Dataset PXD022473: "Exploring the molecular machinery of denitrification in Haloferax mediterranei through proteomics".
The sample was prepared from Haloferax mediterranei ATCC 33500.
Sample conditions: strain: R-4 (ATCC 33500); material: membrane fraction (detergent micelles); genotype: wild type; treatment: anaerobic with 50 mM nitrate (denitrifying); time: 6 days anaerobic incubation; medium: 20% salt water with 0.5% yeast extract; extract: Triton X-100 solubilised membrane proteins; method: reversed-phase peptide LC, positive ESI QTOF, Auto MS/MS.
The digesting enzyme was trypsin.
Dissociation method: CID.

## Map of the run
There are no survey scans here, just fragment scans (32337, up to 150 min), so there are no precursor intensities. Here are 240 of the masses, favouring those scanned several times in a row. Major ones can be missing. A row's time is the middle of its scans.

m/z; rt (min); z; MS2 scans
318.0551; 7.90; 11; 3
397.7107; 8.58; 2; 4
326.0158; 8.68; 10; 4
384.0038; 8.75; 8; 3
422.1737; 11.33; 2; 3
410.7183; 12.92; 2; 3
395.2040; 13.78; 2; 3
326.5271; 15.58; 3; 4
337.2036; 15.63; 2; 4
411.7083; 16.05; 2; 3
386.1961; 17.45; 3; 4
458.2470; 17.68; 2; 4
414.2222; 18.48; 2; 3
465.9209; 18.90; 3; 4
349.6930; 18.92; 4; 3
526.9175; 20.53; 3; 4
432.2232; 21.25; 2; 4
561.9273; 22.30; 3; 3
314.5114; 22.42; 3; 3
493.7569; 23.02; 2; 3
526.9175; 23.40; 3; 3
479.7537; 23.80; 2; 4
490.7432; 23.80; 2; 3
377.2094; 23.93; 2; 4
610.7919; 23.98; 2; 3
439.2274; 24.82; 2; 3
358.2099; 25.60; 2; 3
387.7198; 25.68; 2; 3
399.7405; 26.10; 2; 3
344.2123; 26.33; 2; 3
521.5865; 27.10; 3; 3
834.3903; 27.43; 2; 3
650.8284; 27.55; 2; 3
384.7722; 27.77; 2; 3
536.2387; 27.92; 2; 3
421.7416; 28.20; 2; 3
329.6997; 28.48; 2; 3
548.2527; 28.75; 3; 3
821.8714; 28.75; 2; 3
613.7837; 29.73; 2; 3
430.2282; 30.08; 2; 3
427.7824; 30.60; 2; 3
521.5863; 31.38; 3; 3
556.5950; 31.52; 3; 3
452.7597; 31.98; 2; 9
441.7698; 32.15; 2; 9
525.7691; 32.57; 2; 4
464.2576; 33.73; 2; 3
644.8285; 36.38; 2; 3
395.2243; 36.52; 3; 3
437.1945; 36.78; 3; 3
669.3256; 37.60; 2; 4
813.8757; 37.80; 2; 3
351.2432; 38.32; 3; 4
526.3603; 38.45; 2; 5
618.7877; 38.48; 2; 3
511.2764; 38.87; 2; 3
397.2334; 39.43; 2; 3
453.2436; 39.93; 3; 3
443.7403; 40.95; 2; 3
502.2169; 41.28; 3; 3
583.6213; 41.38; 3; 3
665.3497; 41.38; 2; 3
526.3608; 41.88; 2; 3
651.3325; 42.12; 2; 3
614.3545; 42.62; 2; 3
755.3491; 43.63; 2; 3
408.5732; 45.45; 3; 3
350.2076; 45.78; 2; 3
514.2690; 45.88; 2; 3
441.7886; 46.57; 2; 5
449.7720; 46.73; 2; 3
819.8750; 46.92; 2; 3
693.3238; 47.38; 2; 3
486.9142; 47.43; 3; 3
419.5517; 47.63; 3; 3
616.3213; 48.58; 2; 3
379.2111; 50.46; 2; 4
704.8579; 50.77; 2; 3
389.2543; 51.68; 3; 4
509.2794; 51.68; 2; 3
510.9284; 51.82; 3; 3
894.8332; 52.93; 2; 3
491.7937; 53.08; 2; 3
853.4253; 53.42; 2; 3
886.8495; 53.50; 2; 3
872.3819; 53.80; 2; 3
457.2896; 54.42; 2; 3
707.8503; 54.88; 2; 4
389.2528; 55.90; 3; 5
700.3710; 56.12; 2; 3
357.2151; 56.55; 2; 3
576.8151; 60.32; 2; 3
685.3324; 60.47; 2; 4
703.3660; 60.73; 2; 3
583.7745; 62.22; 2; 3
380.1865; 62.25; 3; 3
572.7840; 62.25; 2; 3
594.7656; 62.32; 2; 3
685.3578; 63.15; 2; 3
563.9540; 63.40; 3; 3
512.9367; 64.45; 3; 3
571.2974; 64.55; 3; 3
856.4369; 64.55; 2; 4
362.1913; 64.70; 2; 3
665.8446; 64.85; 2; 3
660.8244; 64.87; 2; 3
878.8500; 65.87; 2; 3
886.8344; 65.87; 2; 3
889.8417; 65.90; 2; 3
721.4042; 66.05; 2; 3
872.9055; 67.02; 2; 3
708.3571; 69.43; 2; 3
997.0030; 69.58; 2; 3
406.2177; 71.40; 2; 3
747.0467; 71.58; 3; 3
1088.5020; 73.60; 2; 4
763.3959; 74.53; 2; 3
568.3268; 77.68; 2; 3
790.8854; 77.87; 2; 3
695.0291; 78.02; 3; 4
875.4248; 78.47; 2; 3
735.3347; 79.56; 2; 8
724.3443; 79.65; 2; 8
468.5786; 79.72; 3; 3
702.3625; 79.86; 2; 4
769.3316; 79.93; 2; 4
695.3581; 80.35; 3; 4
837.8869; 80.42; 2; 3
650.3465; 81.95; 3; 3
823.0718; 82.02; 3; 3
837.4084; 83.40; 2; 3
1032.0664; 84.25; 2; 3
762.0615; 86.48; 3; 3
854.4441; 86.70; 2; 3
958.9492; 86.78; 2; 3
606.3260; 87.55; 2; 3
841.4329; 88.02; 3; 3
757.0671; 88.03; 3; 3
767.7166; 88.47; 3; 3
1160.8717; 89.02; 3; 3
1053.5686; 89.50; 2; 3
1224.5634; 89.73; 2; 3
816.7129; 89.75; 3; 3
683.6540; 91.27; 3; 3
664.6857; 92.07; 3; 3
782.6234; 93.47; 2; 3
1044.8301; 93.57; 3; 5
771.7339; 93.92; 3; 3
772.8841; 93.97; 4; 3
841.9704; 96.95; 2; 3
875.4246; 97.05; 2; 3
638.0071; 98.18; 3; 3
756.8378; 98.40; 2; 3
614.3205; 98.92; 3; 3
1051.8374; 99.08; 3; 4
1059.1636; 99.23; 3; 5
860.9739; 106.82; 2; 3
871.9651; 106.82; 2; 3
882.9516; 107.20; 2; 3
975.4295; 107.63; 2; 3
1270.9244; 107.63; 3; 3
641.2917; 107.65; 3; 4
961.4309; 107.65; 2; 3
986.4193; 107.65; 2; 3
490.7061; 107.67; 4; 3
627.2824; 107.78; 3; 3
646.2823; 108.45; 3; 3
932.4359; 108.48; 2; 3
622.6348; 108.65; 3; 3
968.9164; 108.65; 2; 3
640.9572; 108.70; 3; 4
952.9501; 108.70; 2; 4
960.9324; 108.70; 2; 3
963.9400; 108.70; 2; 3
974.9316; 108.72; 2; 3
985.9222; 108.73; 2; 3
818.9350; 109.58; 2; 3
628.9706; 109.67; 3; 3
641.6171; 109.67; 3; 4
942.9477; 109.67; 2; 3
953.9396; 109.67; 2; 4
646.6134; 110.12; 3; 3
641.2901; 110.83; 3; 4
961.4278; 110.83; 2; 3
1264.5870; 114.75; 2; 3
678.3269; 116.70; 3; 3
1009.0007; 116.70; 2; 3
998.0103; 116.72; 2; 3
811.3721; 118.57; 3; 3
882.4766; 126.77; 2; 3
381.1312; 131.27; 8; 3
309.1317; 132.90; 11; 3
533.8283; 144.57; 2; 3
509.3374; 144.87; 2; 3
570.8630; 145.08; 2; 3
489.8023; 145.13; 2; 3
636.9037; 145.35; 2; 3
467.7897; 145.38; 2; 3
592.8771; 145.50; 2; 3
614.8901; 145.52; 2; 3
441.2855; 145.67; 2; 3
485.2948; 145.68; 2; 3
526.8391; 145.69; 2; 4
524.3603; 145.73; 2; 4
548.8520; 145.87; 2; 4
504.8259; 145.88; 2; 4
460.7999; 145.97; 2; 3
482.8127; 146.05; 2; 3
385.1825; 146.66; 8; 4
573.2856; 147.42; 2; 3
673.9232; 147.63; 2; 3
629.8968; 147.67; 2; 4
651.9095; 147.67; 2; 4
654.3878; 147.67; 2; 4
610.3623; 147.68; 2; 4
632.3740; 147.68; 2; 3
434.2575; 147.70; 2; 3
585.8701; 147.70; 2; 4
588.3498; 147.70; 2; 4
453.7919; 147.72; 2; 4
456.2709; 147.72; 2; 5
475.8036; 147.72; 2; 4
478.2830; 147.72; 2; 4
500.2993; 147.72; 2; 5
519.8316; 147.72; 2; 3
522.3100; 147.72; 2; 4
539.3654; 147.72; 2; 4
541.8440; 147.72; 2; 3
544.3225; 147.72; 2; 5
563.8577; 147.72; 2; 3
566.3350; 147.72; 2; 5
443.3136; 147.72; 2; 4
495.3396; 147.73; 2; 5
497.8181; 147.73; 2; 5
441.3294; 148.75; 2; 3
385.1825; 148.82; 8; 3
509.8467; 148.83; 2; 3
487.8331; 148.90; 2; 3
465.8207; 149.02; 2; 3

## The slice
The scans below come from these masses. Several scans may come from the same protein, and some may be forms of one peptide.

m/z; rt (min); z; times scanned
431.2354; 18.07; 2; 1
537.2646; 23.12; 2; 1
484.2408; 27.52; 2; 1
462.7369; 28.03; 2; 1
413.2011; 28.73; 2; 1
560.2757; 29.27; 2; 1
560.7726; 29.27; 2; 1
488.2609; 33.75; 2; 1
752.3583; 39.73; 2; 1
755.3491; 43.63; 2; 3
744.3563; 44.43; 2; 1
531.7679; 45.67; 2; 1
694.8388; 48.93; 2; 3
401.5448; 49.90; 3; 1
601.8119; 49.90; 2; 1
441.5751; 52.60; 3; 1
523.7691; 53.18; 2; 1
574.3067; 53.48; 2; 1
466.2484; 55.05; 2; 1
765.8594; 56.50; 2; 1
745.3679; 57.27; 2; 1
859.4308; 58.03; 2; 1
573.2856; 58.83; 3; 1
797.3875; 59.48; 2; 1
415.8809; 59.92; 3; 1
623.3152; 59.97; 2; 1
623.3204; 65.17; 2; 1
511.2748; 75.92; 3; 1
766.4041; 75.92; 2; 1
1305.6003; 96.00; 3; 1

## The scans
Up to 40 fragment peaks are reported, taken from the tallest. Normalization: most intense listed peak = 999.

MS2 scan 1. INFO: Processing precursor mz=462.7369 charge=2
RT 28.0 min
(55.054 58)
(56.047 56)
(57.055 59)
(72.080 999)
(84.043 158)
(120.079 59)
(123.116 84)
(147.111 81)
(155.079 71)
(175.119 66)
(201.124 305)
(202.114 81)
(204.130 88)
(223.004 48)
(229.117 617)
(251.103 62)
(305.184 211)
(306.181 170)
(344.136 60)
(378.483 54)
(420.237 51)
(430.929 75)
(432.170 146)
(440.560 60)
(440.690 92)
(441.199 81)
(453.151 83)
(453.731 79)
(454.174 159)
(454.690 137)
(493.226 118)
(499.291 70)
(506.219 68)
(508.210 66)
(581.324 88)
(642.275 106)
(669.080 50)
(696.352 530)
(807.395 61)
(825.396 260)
Ions assigned: 147.111 y1 | 204.130 y2 | 305.184 y3 | 581.324 y5 | 696.352 y6 | 825.396 y7 | 229.117 b2 | 807.395 y7-H2O | 201.124 a2 | 453.731 prec-H2O++ | 493.226 internal DYIT | 72.080 V immonium | 84.043 E-H2O immonium
Peptide call: VEDYITGK
Probability: 99%

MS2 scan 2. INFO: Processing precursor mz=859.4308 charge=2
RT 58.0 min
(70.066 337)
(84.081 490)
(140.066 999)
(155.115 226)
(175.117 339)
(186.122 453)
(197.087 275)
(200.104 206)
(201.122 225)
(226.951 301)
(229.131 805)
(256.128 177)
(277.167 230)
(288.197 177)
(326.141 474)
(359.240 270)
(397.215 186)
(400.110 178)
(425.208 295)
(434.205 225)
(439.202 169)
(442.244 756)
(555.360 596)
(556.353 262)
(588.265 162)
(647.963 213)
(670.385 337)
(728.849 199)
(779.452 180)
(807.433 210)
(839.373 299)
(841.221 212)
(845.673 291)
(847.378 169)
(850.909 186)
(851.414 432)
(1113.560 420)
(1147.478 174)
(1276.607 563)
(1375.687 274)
Ions assigned: 175.117 y1 | 359.240 y3 | 555.360 y5 | 670.385 y6 | 1113.560 y10 | 1276.607 y11 | 1375.687 y12 | 229.131 b2 | 442.244 b4 | 326.141 b3-NH3 | 425.208 b4-NH3 | 850.909 prec-NH3++ | 70.066 P immonium
Peptide call: GK[Carbamyl]NVYDDNVDPVALR
Probability: 75%
Alternatives: [Carbamyl]-GKNVYDDNVDPVALR (15%)
The site of the modification is ambiguous.

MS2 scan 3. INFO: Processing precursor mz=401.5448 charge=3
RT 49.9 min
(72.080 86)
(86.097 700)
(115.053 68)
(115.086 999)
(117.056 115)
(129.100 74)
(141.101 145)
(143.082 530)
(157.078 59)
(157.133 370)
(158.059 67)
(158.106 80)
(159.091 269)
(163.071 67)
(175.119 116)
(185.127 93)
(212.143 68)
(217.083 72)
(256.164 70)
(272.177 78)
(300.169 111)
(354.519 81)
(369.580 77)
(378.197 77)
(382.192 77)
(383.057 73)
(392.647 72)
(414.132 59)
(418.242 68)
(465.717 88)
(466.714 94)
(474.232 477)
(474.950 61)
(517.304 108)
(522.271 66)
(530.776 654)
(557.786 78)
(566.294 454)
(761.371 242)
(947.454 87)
Ions assigned: 175.119 y1 | 418.242 y3 | 517.304 y4 | 761.371 y6 | 947.454 y7 | 474.232 y7++ | 530.776 y8++ | 566.294 y9++ | 143.082 b2 | 256.164 b3 | 465.717 y7-NH3++ | 522.271 y8-NH3++ | 557.786 y9-NH3++ | 115.086 a2 | 157.133 internal AL-CO | 185.127 internal AL | 272.177 internal LW-CO | 300.169 internal LW | 72.080 V immonium | 86.097 L/I immonium | 159.091 W immonium
Peptide call: AALWDEVKDR
Probability: 99%

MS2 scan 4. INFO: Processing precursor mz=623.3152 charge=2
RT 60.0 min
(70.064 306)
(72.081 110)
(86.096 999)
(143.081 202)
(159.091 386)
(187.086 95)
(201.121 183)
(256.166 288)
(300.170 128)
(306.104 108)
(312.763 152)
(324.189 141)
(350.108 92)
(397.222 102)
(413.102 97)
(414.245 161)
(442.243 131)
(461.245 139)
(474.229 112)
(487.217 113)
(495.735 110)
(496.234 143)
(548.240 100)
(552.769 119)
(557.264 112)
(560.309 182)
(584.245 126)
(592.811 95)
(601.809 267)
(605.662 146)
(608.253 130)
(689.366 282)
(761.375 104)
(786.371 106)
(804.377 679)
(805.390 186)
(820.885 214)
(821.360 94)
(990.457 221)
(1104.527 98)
Compared with scan 3, this peptide measures about 43.00 Da heavier. The peaks in common include that scan's b2 and b3. Moved by the same mass, divided by the ion's charge: scan 3's y3 to 461.245, y4 to 560.309, y6 to 804.377, y7 to 990.457, y7++ to 495.735.
Ions assigned: 461.245 y3 | 560.309 y4 | 689.366 y5 | 804.377 y6 | 990.457 y7 | 495.735 y7++ | 143.081 b2 | 256.166 b3 | 442.243 b4 | 557.264 b5 | 786.371 y6-H2O | 487.217 y7-NH3++ | 414.245 a4 | 300.170 internal LW | 72.081 V immonium | 86.096 L/I immonium | 159.091 W immonium
Peptide call: AALWDEVK[Carbamyl]DR
Probability: 85%

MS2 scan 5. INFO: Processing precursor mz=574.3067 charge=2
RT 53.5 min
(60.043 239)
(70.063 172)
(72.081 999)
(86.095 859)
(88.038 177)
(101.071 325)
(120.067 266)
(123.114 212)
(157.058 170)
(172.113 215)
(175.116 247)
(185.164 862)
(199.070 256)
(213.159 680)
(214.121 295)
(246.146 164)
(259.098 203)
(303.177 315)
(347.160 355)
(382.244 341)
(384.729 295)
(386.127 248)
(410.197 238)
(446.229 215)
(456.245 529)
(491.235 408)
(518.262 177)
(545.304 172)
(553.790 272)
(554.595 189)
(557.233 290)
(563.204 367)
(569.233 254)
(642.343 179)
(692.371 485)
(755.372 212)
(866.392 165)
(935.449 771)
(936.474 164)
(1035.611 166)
Ions assigned: 175.116 y1 | 446.229 y4 | 545.304 y5 | 692.371 y6 | 935.449 y8 | 213.159 b2 | 456.245 b4 | 185.164 a2 | 72.081 V immonium | 86.095 L/I immonium | 88.038 D immonium
Peptide call: LVNEFVVDGR
Probability: 99%

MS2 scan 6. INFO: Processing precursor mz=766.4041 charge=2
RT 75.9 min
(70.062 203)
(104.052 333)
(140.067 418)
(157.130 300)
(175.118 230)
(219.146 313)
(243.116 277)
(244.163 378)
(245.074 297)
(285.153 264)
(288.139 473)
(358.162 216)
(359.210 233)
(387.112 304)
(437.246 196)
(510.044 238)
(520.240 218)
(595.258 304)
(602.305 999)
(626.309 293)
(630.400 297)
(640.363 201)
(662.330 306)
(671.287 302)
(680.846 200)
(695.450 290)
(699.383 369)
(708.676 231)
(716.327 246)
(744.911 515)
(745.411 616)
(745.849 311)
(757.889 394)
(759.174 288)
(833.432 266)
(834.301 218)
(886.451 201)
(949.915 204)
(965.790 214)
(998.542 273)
Ions assigned: 244.163 y2 | 699.383 y6 | 998.542 y8 | 288.139 b3 | 662.330 b6 | 833.432 b7 | 757.889 prec-NH3++ | 104.052 M immonium
Peptide call: VGMVFQK[Carbamyl]PNPFPK
Probability: 40%

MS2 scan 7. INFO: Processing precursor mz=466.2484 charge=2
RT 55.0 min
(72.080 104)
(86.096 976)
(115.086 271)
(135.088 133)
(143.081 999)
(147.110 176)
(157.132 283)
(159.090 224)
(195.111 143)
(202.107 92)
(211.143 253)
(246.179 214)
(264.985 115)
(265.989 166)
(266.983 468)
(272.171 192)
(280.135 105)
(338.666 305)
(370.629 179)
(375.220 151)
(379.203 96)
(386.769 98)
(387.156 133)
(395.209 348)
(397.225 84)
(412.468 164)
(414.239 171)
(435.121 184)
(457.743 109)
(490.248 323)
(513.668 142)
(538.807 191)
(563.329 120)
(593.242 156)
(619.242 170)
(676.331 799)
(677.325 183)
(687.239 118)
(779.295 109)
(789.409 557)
Against scan 3, the neutral mass is about 271.13 Da lighter. Shared peaks include scan 3's b2. Shifted by that mass, divided by the ion's charge: scan 3's y3 to 147.110 (y1 here), y4 to 246.179 (y2 here), y6 to 490.248 (y4 here), y7 to 676.331 (y5 here), y7++ to 338.666 (y5++ here).
Ions assigned: 147.110 y1 | 246.179 y2 | 375.220 y3 | 490.248 y4 | 676.331 y5 | 338.666 y5++ | 789.409 y6 | 395.209 y6++ | 143.081 b2 | 115.086 a2 | 72.080 V immonium | 86.096 L/I immonium | 159.090 W immonium
Peptide call: AALWDEVK
Probability: 99%

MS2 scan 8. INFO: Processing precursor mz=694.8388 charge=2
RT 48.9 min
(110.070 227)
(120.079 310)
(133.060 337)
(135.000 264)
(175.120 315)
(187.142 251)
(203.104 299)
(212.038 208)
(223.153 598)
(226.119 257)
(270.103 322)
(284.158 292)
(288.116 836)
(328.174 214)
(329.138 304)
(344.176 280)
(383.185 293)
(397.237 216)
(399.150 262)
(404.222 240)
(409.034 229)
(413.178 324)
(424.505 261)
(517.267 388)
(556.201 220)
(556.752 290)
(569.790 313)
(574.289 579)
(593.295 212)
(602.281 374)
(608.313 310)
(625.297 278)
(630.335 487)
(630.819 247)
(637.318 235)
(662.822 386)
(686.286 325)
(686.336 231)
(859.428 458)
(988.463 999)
Ions assigned: 175.120 y1 | 517.267 y4 | 574.289 y5 | 859.428 y8 | 988.463 y9 | 288.116 b3 | 328.174 y6-H2O++ | 593.295 y11-NH3++ | 270.103 b3-H2O | 383.185 b4-H2O | 344.176 internal ETI
Peptide call: GETIEADVGDNLR
Probability: 99%

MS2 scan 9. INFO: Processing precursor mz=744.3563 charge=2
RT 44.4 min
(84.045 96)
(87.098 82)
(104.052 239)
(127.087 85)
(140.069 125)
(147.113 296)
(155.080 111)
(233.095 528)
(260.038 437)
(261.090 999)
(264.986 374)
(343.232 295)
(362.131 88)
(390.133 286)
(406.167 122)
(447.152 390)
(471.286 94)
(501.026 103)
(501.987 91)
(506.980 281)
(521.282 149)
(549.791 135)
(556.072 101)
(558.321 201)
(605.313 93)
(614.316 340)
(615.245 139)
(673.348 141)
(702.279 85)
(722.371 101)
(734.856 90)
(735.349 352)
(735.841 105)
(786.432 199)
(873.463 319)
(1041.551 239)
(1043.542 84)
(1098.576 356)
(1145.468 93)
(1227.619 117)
Ions assigned: 147.113 y1 | 343.232 y3 | 471.286 y5 | 558.321 y6 | 673.348 y7 | 786.432 y8 | 873.463 y9 | 1041.551 y11 | 521.282 y11++ | 1098.576 y12 | 549.791 y12++ | 1227.619 y13 | 614.316 y13++ | 261.090 b2 | 390.133 b3 | 447.152 b4 | 615.245 b6 | 702.279 b7 | 1145.468 b12 | 605.313 y13-H2O++ | 233.095 a2 | 362.131 a3 | 735.349 prec-H2O++ | 735.841 prec-NH3++ | 127.087 internal GP-CO | 155.080 internal GP | 84.045 E-H2O immonium | 104.052 M immonium
Peptide call: MEEGPASLDSGAPVK
Probability: 99%

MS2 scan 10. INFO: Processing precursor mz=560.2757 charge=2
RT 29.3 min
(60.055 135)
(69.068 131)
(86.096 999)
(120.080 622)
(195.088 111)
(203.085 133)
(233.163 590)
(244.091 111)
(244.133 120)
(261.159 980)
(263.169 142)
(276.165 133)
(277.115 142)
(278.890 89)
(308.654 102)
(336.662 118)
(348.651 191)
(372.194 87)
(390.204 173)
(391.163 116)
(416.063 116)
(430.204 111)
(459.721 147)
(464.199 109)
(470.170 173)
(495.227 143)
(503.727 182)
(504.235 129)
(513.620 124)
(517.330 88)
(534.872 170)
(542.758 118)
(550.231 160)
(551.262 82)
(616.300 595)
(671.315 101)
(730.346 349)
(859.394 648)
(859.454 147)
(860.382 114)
Ions assigned: 616.300 y5 | 308.654 y5++ | 859.394 y7 | 430.204 y7++ | 503.727 y8++ | 261.159 b2 | 390.204 b3 | 730.346 b6 | 495.227 y8-NH3++ | 372.194 b3-H2O | 233.163 a2 | 551.262 prec-H2O++ | 244.091 internal EN | 391.163 internal FEN | 86.096 L/I immonium | 120.080 F immonium
Peptide call: IFENPESQR
Probability: 99%

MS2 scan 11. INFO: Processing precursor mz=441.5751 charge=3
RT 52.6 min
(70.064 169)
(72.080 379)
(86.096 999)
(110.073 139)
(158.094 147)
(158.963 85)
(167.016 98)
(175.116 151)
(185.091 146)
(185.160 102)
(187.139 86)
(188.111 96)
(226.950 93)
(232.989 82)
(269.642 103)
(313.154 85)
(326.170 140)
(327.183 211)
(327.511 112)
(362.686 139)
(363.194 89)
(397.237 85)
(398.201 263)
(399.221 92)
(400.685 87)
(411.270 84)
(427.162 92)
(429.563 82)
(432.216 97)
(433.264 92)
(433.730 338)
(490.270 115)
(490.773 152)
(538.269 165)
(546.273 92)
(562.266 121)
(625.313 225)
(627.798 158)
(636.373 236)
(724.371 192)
Ions assigned: 175.116 y1 | 538.269 y4 | 269.642 y4++ | 625.313 y5 | 313.154 y5++ | 724.371 y6 | 362.686 y6++ | 398.201 y7++ | 433.730 y8++ | 490.270 y9++ | 327.183 y9+++ | 158.094 y1-NH3 | 326.170 b3-H2O | 185.091 internal SP | 70.064 P immonium | 72.080 V immonium | 86.096 L/I immonium | 110.073 H immonium
Peptide call: ETLLAAVSPHER
Probability: 99%

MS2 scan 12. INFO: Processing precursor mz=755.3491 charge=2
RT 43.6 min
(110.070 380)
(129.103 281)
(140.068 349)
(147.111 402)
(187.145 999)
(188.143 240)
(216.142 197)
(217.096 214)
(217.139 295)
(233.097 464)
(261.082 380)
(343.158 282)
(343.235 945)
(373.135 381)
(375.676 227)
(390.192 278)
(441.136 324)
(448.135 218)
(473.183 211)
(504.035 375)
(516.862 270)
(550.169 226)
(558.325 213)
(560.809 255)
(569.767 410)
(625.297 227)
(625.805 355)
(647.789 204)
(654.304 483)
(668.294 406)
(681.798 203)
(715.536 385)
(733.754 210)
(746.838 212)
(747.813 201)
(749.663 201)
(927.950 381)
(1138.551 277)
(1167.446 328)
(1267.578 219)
Ions assigned: 147.111 y1 | 343.235 y3 | 558.325 y6 | 625.297 y13++ | 1167.446 b12 | 233.097 a2 | 746.838 prec-NH3++
Peptide call: MEEGPASLDSGAPVK with a sodium ion in place of a proton (+21.982 Da); the site is not settled
Probability: 40%

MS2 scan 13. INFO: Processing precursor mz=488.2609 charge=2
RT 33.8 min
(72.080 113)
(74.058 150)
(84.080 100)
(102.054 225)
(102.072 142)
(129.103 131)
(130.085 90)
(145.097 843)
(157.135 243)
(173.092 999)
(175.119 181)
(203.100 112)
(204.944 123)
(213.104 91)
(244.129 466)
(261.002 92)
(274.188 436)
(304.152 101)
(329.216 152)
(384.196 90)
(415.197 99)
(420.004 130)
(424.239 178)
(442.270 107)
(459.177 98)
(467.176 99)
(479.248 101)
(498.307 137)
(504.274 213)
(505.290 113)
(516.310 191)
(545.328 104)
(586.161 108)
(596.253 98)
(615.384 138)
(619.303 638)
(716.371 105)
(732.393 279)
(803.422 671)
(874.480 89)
Ions assigned: 175.119 y1 | 504.274 y4 | 619.303 y5 | 732.393 y6 | 803.422 y7 | 173.092 b2 | 244.129 b3 | 145.097 a2 | 479.248 prec-H2O++ | 74.058 T immonium | 102.054 E immonium
Peptide call: TAAIDSLER
Probability: 99%

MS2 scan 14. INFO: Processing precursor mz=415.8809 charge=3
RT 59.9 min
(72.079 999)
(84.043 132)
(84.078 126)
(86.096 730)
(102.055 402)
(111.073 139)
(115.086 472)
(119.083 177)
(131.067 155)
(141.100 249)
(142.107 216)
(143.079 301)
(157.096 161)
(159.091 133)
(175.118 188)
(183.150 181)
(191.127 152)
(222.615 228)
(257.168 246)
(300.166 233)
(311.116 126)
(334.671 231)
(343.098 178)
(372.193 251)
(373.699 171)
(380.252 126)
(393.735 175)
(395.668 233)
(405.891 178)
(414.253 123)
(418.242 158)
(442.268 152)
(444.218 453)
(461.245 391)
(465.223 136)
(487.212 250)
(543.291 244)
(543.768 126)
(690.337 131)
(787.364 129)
Ions assigned: none
Peptide call: no peptide assigned

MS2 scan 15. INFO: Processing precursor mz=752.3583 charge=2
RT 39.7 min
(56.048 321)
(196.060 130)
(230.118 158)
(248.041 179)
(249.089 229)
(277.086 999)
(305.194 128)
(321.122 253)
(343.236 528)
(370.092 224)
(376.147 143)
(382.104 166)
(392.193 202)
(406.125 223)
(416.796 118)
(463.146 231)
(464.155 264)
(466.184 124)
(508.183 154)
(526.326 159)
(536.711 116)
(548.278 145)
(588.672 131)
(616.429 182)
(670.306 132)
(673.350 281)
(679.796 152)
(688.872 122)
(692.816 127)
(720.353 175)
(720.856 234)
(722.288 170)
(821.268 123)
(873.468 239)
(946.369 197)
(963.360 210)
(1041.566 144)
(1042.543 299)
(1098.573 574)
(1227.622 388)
Compared with scan 9, this peptide measures about 16.00 Da heavier. Recurring here: scan 9's y3, y7, y9, y11, y12 and y13. Shifted by that mass: that scan's b2 to 277.086, b4 to 463.146.
Ions assigned: 343.236 y3 | 673.350 y7 | 873.468 y9 | 1041.566 y11 | 1098.573 y12 | 1227.622 y13 | 277.086 b2 | 406.125 b3 | 463.146 b4 | 946.369 b9 | 249.089 a2 | 720.353 prec-CH4SO++ | 720.856 prec-CH4SO++ isotope
Peptide call: M[Oxidation]EEGPASLDSGAPVK
Probability: 99%

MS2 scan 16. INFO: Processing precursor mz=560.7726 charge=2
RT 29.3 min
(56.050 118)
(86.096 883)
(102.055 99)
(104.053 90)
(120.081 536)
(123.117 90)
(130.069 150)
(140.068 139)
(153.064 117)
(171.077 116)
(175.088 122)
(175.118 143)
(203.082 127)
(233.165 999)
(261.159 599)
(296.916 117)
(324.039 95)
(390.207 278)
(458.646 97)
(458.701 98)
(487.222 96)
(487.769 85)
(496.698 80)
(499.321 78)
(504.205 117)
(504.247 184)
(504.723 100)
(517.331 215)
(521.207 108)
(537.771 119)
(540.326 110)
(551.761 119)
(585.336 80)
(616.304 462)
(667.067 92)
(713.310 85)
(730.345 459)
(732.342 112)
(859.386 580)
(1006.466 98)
Ions assigned: 175.118 y1 | 616.304 y5 | 859.386 y7 | 1006.466 y8 | 261.159 b2 | 390.207 b3 | 504.247 b4 | 730.345 b6 | 487.222 b4-NH3 | 713.310 b6-NH3 | 233.165 a2 | 551.761 prec-NH3++ | 86.096 L/I immonium | 102.055 E immonium | 120.081 F immonium
Peptide call: IFENPESQR at M+1
Probability: 90%

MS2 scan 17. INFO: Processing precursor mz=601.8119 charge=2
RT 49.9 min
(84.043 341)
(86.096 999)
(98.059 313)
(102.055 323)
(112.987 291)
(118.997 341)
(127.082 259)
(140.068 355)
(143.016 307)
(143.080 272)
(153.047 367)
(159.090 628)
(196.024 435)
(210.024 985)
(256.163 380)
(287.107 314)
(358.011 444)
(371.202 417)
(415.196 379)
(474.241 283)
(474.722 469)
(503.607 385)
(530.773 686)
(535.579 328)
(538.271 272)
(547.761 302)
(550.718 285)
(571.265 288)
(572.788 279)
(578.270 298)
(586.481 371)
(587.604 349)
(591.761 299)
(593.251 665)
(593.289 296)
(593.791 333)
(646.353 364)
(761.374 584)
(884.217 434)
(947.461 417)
Same neutral mass as scan 3, at another charge and at about the same time. The peaks in common include scan 3's b2, b3, y6, y7, y7++ and y8++.
Ions assigned: 646.353 y5 | 761.374 y6 | 947.461 y7 | 474.241 y7++ | 530.773 y8++ | 143.080 b2 | 256.163 b3 | 593.289 prec-NH3++ | 415.196 internal LWD | 84.043 E-H2O immonium | 86.096 L/I immonium | 102.055 E immonium | 159.090 W immonium | 593.791 prec-NH3++ isotope
Peptide call: AALWDEVKDR
Probability: 90%

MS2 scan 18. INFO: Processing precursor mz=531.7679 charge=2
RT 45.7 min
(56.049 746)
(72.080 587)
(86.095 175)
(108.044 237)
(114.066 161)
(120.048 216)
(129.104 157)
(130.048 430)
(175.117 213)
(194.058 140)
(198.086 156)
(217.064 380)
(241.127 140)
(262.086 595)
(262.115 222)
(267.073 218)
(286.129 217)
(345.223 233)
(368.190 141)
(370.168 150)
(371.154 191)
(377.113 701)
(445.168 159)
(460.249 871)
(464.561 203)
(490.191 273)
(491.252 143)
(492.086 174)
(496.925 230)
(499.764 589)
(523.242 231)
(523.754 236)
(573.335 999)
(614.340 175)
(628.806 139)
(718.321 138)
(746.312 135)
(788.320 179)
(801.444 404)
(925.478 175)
Ions assigned: 175.117 y1 | 345.223 y3 | 460.249 y4 | 573.335 y5 | 801.444 y7 | 262.086 b2 | 377.113 b3 | 490.191 b4 | 718.321 b6 | 198.086 b2-CH4SO | 120.048 a1 | 499.764 prec-CH4SO++ | 72.080 V immonium | 86.095 L/I immonium
Peptide call: M[Oxidation]NDLIDVAR
Probability: 99%

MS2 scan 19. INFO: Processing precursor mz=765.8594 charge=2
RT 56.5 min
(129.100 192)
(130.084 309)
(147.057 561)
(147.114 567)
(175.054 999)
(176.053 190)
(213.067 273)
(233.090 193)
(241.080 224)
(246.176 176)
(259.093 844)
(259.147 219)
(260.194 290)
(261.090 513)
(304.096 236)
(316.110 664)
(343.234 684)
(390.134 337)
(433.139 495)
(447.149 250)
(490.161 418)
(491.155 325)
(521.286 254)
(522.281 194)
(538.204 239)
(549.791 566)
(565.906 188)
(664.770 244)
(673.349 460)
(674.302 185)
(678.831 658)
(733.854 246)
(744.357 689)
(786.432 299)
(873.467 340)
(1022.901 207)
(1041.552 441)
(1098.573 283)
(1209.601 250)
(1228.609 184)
Relative to scan 9, this peptide measures about 43.01 Da heavier. Shared peaks include scan 9's y3, y7, y8, y9, y11, y11++, y12 and y12++. Shifted by that mass: that scan's b2 to 304.096, b3 to 433.139, b4 to 490.161.
Ions assigned: 147.114 y1 | 343.234 y3 | 673.349 y7 | 786.432 y8 | 873.467 y9 | 1041.552 y11 | 521.286 y11++ | 1098.573 y12 | 549.791 y12++ | 678.831 y14++ | 175.054 b1 | 304.096 b2 | 433.139 b3 | 490.161 b4 | 130.084 y1-NH3 | 1209.601 y13-H2O | 147.057 a1 | 241.080 internal EE-H2O | 259.093 internal EE
Peptide call: [Carbamyl]-MEEGPASLDSGAPVK
Probability: 90%

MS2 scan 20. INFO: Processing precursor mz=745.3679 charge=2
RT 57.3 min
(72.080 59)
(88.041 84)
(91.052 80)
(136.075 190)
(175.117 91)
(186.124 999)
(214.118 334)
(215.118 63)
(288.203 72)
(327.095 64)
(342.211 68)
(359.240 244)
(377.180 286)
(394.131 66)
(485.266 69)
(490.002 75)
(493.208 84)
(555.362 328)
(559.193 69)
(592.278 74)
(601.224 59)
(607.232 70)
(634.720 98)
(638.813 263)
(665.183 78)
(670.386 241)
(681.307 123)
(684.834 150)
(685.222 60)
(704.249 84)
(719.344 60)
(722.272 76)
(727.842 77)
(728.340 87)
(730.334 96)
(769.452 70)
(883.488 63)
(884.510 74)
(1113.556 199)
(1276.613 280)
Ions assigned: 175.117 y1 | 288.203 y2 | 359.240 y3 | 555.362 y5 | 670.386 y6 | 769.452 y7 | 883.488 y8 | 1113.556 y10 | 1276.613 y11 | 638.813 y11++ | 214.118 b2 | 377.180 b3 | 607.232 b5 | 342.211 y3-NH3 | 704.249 b6-NH3 | 186.124 a2 | 72.080 V immonium | 136.075 Y immonium
Peptide call: NVYDDNVDPVALR
Probability: 99%

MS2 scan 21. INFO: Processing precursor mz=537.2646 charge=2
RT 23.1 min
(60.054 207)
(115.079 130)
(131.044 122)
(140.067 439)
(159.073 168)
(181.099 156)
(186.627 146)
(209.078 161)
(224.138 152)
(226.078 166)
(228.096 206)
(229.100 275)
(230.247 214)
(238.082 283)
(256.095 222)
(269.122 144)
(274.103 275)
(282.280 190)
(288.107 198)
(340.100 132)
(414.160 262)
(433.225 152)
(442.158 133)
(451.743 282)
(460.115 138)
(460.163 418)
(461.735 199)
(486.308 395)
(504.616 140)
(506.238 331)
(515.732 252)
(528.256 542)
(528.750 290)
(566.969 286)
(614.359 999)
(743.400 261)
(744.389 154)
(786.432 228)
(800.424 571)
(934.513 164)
Ions assigned: 486.308 y4 | 614.359 y6 | 743.400 y7 | 800.424 y8 | 274.103 b3 | 460.163 b5 | 256.095 b3-H2O | 442.158 b5-H2O | 528.256 prec-H2O++ | 528.750 prec-NH3++
Peptide call: DGTGEGAPTIR
Probability: 90%

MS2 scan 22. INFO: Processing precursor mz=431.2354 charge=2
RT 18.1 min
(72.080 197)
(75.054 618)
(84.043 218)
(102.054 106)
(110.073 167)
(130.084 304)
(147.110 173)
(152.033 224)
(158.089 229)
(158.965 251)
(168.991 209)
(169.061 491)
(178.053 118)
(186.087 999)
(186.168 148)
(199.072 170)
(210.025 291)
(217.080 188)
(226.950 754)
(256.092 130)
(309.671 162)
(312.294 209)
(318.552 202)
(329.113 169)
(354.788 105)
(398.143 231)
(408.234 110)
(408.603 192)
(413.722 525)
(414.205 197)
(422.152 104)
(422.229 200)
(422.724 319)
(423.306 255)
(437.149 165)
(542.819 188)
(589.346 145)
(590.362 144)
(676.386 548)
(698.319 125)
Ions assigned: 589.346 y5 | 676.386 y6 | 186.087 b2 | 130.084 y1-NH3 | 169.061 b2-NH3 | 256.092 b3-NH3 | 158.089 a2 | 422.229 prec-H2O++ | 422.724 prec-NH3++ | 72.080 V immonium | 102.054 E immonium
Peptide call: GQSEVTIK
Probability: 85%

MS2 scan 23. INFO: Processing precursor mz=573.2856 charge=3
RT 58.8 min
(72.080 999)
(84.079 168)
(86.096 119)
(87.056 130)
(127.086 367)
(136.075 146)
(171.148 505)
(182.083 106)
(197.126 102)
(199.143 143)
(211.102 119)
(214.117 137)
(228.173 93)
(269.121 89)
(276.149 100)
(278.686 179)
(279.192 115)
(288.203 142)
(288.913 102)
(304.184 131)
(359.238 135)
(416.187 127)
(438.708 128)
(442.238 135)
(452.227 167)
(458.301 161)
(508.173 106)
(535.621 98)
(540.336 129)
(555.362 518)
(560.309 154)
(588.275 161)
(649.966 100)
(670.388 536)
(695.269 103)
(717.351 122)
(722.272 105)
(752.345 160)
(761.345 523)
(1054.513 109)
Ions assigned: 288.203 y2 | 359.238 y3 | 458.301 y4 | 555.362 y5 | 670.388 y6 | 442.238 b4 | 588.275 b5-NH3 | 72.080 V immonium | 86.096 L/I immonium | 87.056 N immonium | 136.075 Y immonium
Peptide call: GK[Carbamyl]NVYDDNVDPVALR
Probability: 30%
Alternatives: [Carbamyl]-GKNVYDDNVDPVALR (10%)
The site of the modification is ambiguous.

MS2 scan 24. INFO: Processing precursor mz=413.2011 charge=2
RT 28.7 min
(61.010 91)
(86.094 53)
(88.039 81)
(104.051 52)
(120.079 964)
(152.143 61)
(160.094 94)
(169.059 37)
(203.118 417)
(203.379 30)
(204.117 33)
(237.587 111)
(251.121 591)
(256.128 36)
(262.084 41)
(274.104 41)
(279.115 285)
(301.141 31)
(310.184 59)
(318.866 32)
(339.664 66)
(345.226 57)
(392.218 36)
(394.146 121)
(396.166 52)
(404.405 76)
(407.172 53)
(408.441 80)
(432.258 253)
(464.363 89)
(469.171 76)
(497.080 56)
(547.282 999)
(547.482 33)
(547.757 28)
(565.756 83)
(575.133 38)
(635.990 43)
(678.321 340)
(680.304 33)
Ions assigned: 345.226 y3 | 432.258 y4 | 547.282 y5 | 678.321 y6 | 339.664 y6++ | 279.115 b2 | 394.146 b3 | 251.121 a2 | 274.104 internal DSA | 88.039 D immonium | 104.051 M immonium | 120.079 F immonium
Peptide call: FMDSAVR
Probability: 95%

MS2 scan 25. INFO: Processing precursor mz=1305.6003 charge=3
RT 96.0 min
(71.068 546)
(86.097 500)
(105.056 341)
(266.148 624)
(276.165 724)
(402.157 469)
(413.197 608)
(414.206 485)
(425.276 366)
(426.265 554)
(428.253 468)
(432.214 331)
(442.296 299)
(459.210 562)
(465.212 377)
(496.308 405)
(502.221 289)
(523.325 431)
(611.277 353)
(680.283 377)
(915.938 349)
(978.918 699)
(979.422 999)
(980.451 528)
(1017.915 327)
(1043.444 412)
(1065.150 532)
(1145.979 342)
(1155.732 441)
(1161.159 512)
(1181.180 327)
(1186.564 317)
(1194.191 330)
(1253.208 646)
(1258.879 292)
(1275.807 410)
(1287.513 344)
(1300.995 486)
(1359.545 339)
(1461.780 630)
Ions assigned: none
Peptide call: no confident match

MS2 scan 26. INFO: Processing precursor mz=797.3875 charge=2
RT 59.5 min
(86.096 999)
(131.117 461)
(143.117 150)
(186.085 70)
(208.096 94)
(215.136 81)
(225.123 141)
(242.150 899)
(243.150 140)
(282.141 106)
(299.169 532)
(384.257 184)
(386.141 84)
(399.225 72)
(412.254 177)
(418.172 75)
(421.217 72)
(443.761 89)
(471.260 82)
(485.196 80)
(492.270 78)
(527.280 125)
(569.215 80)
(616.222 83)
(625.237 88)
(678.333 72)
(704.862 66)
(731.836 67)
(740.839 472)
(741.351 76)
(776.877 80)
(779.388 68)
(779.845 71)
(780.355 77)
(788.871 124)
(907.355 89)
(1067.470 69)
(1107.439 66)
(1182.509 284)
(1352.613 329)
Ions assigned: 1182.509 y10 | 1352.613 y12 | 740.839 y13++ | 242.150 b2 | 299.169 b3 | 412.254 b4 | 527.280 b5 | 731.836 y13-H2O++ | 225.123 b2-NH3 | 282.141 b3-NH3 | 384.257 a4 | 788.871 prec-NH3++ | 186.085 internal QG | 86.096 L/I immonium
Peptide call: IQGIDGDYDEIVEK
Probability: 90%

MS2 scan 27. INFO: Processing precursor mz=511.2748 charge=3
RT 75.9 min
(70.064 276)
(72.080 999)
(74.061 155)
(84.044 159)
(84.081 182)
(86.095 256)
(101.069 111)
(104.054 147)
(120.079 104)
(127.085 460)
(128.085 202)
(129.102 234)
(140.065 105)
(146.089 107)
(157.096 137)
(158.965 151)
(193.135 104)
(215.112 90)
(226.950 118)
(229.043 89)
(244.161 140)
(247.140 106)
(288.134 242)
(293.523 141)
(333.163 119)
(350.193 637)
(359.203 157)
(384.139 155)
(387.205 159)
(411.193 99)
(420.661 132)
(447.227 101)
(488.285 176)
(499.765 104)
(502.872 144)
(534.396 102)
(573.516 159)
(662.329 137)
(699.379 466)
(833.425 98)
Ions assigned: 74.061 y1++ | 244.161 y2 | 488.285 y4 | 699.379 y6 | 350.193 y6++ | 499.765 y8++ | 157.096 b2 | 288.134 b3 | 387.205 b4 | 662.329 b6 | 833.425 b7 | 129.102 a2 | 70.064 P immonium | 72.080 V immonium | 84.044 Q-NH3 immonium | 84.081 K-NH3 immonium | 101.069 Q immonium | 104.054 M immonium | 120.079 F immonium
Peptide call: VGMVFQK[Carbamyl]PNPFPK
Probability: 90%

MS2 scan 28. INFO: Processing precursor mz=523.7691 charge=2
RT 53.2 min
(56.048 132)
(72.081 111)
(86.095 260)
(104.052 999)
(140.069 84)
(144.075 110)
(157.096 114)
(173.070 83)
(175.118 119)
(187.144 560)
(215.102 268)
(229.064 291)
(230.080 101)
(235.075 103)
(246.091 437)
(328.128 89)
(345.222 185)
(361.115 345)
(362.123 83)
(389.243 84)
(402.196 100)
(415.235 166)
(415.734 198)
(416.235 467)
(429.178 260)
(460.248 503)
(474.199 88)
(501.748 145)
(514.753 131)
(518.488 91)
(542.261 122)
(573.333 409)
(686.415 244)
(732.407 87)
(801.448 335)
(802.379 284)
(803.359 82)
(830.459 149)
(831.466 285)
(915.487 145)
Compared with scan 18, the neutral mass is about 16.00 Da lighter. The peaks in common include that scan's y1, y3, y4, y5 and y7. Shifted by that mass: that scan's b2 to 246.091, b3 to 361.115, b4 to 474.199.
Ions assigned: 175.118 y1 | 345.222 y3 | 460.248 y4 | 573.333 y5 | 686.415 y6 | 801.448 y7 | 915.487 y8 | 246.091 b2 | 361.115 b3 | 474.199 b4 | 229.064 b2-NH3 | 514.753 prec-H2O++ | 215.102 internal DV | 72.081 V immonium | 86.095 L/I immonium | 104.052 M immonium
Peptide call: MNDLIDVAR
Probability: 99%

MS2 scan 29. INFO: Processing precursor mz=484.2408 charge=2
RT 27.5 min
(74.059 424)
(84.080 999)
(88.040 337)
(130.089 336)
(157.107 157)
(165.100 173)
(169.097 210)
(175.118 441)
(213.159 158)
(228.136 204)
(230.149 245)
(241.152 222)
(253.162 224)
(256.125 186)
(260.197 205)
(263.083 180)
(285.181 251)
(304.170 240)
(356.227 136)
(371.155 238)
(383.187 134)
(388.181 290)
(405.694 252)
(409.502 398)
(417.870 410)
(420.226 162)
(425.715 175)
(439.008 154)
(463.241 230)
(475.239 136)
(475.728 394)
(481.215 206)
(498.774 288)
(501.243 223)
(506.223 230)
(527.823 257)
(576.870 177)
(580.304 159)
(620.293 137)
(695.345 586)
Ions assigned: none
Peptide call: not identified

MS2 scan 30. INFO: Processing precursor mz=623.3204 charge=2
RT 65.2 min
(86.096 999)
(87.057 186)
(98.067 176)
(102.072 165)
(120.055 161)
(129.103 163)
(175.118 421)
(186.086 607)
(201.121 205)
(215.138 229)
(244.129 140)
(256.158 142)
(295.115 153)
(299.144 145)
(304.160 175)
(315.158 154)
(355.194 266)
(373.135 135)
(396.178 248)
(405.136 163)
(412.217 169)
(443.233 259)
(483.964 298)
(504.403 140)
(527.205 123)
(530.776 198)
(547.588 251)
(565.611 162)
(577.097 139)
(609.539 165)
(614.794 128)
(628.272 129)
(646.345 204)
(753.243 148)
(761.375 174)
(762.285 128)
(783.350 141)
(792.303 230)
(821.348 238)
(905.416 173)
Ions assigned: 175.118 y1 | 646.345 y5 | 761.375 y6 | 530.776 y8++ | 186.086 b2 | 315.158 y5-NH3++ | 87.057 a1 | 614.794 prec-NH3++ | 86.096 L/I immonium
Peptide call: [Carbamyl]-AALWDEVKDR
Probability: 25%

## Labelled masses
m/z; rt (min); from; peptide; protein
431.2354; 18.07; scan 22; GQSEVTIK; petE
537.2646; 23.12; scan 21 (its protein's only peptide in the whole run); DGTGEGAPTIR; Lipoprotein (I3RA37) (rests on one peptide)
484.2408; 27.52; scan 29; unassigned; -
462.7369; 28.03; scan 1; VEDYITGK; pstB1
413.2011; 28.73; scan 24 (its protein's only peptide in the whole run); FMDSAVR; Uncharacterized protein (I3R9N3) (rests on one peptide)
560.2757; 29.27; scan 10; IFENPESQR; pstB1
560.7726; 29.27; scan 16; IFENPESQR at M+1; pstB1
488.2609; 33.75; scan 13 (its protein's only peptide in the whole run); TAAIDSLER; aspC (rests on one peptide)
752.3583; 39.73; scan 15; M[Oxidation]EEGPASLDSGAPVK; petE
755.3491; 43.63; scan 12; MEEGPASLDSGAPVK + a sodium ion in place of a proton (+21.982 Da) (site open) (only a guess); petE, if the peptide is right
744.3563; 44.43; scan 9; MEEGPASLDSGAPVK; petE
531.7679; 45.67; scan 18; M[Oxidation]NDLIDVAR; pstB1
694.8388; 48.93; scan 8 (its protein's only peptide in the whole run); GETIEADVGDNLR; fdx (rests on one peptide)
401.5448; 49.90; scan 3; AALWDEVKDR; pstB1
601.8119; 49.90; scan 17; AALWDEVKDR; pstB1
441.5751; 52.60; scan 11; ETLLAAVSPHER; moeA2
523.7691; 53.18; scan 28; MNDLIDVAR; pstB1
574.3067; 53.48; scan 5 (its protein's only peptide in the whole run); LVNEFVVDGR; Polyketide cyclase (I3R3V1) (rests on one peptide)
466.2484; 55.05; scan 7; AALWDEVK; pstB1
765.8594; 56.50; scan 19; [Carbamyl]-MEEGPASLDSGAPVK; petE
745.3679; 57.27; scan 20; NVYDDNVDPVALR; pstB1
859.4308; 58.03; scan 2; GK[Carbamyl]NVYDDNVDPVALR (site uncertain); pstB1
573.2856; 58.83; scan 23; GK[Carbamyl]NVYDDNVDPVALR (only a guess); pstB1, if the peptide is right
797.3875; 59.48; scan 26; IQGIDGDYDEIVEK; pstB1
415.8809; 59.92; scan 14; unassigned; -
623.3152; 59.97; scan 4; AALWDEVK[Carbamyl]DR; pstB1
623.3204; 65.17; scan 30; [Carbamyl]-AALWDEVKDR (only a guess); pstB1, if the peptide is right
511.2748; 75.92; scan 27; VGMVFQK[Carbamyl]PNPFPK; pstB1
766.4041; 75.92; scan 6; VGMVFQK[Carbamyl]PNPFPK (only a guess); pstB1, if the peptide is right
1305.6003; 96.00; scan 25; unassigned; -

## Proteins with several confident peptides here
- Scans 1, 2, 3, 4, 7, 10, 16, 17, 18, 20, 26, 27 and 28: 9 peptides of Phosphate ABC transporter ATP-binding protein (pstB1, I3R762). These scans cover residues 99-107, 116-130, 133-145, 157-170, 175-184 and 278-294 of its 296 residues. Scans 6, 23 and 30 may belong here too.
- Scans 9, 15, 19 and 22: 2 peptides of Halocyanin (petE, I3R2Q8). These scans cover residues 55-62 and 99-113 of its 205 residues. Scan 12 may belong here too.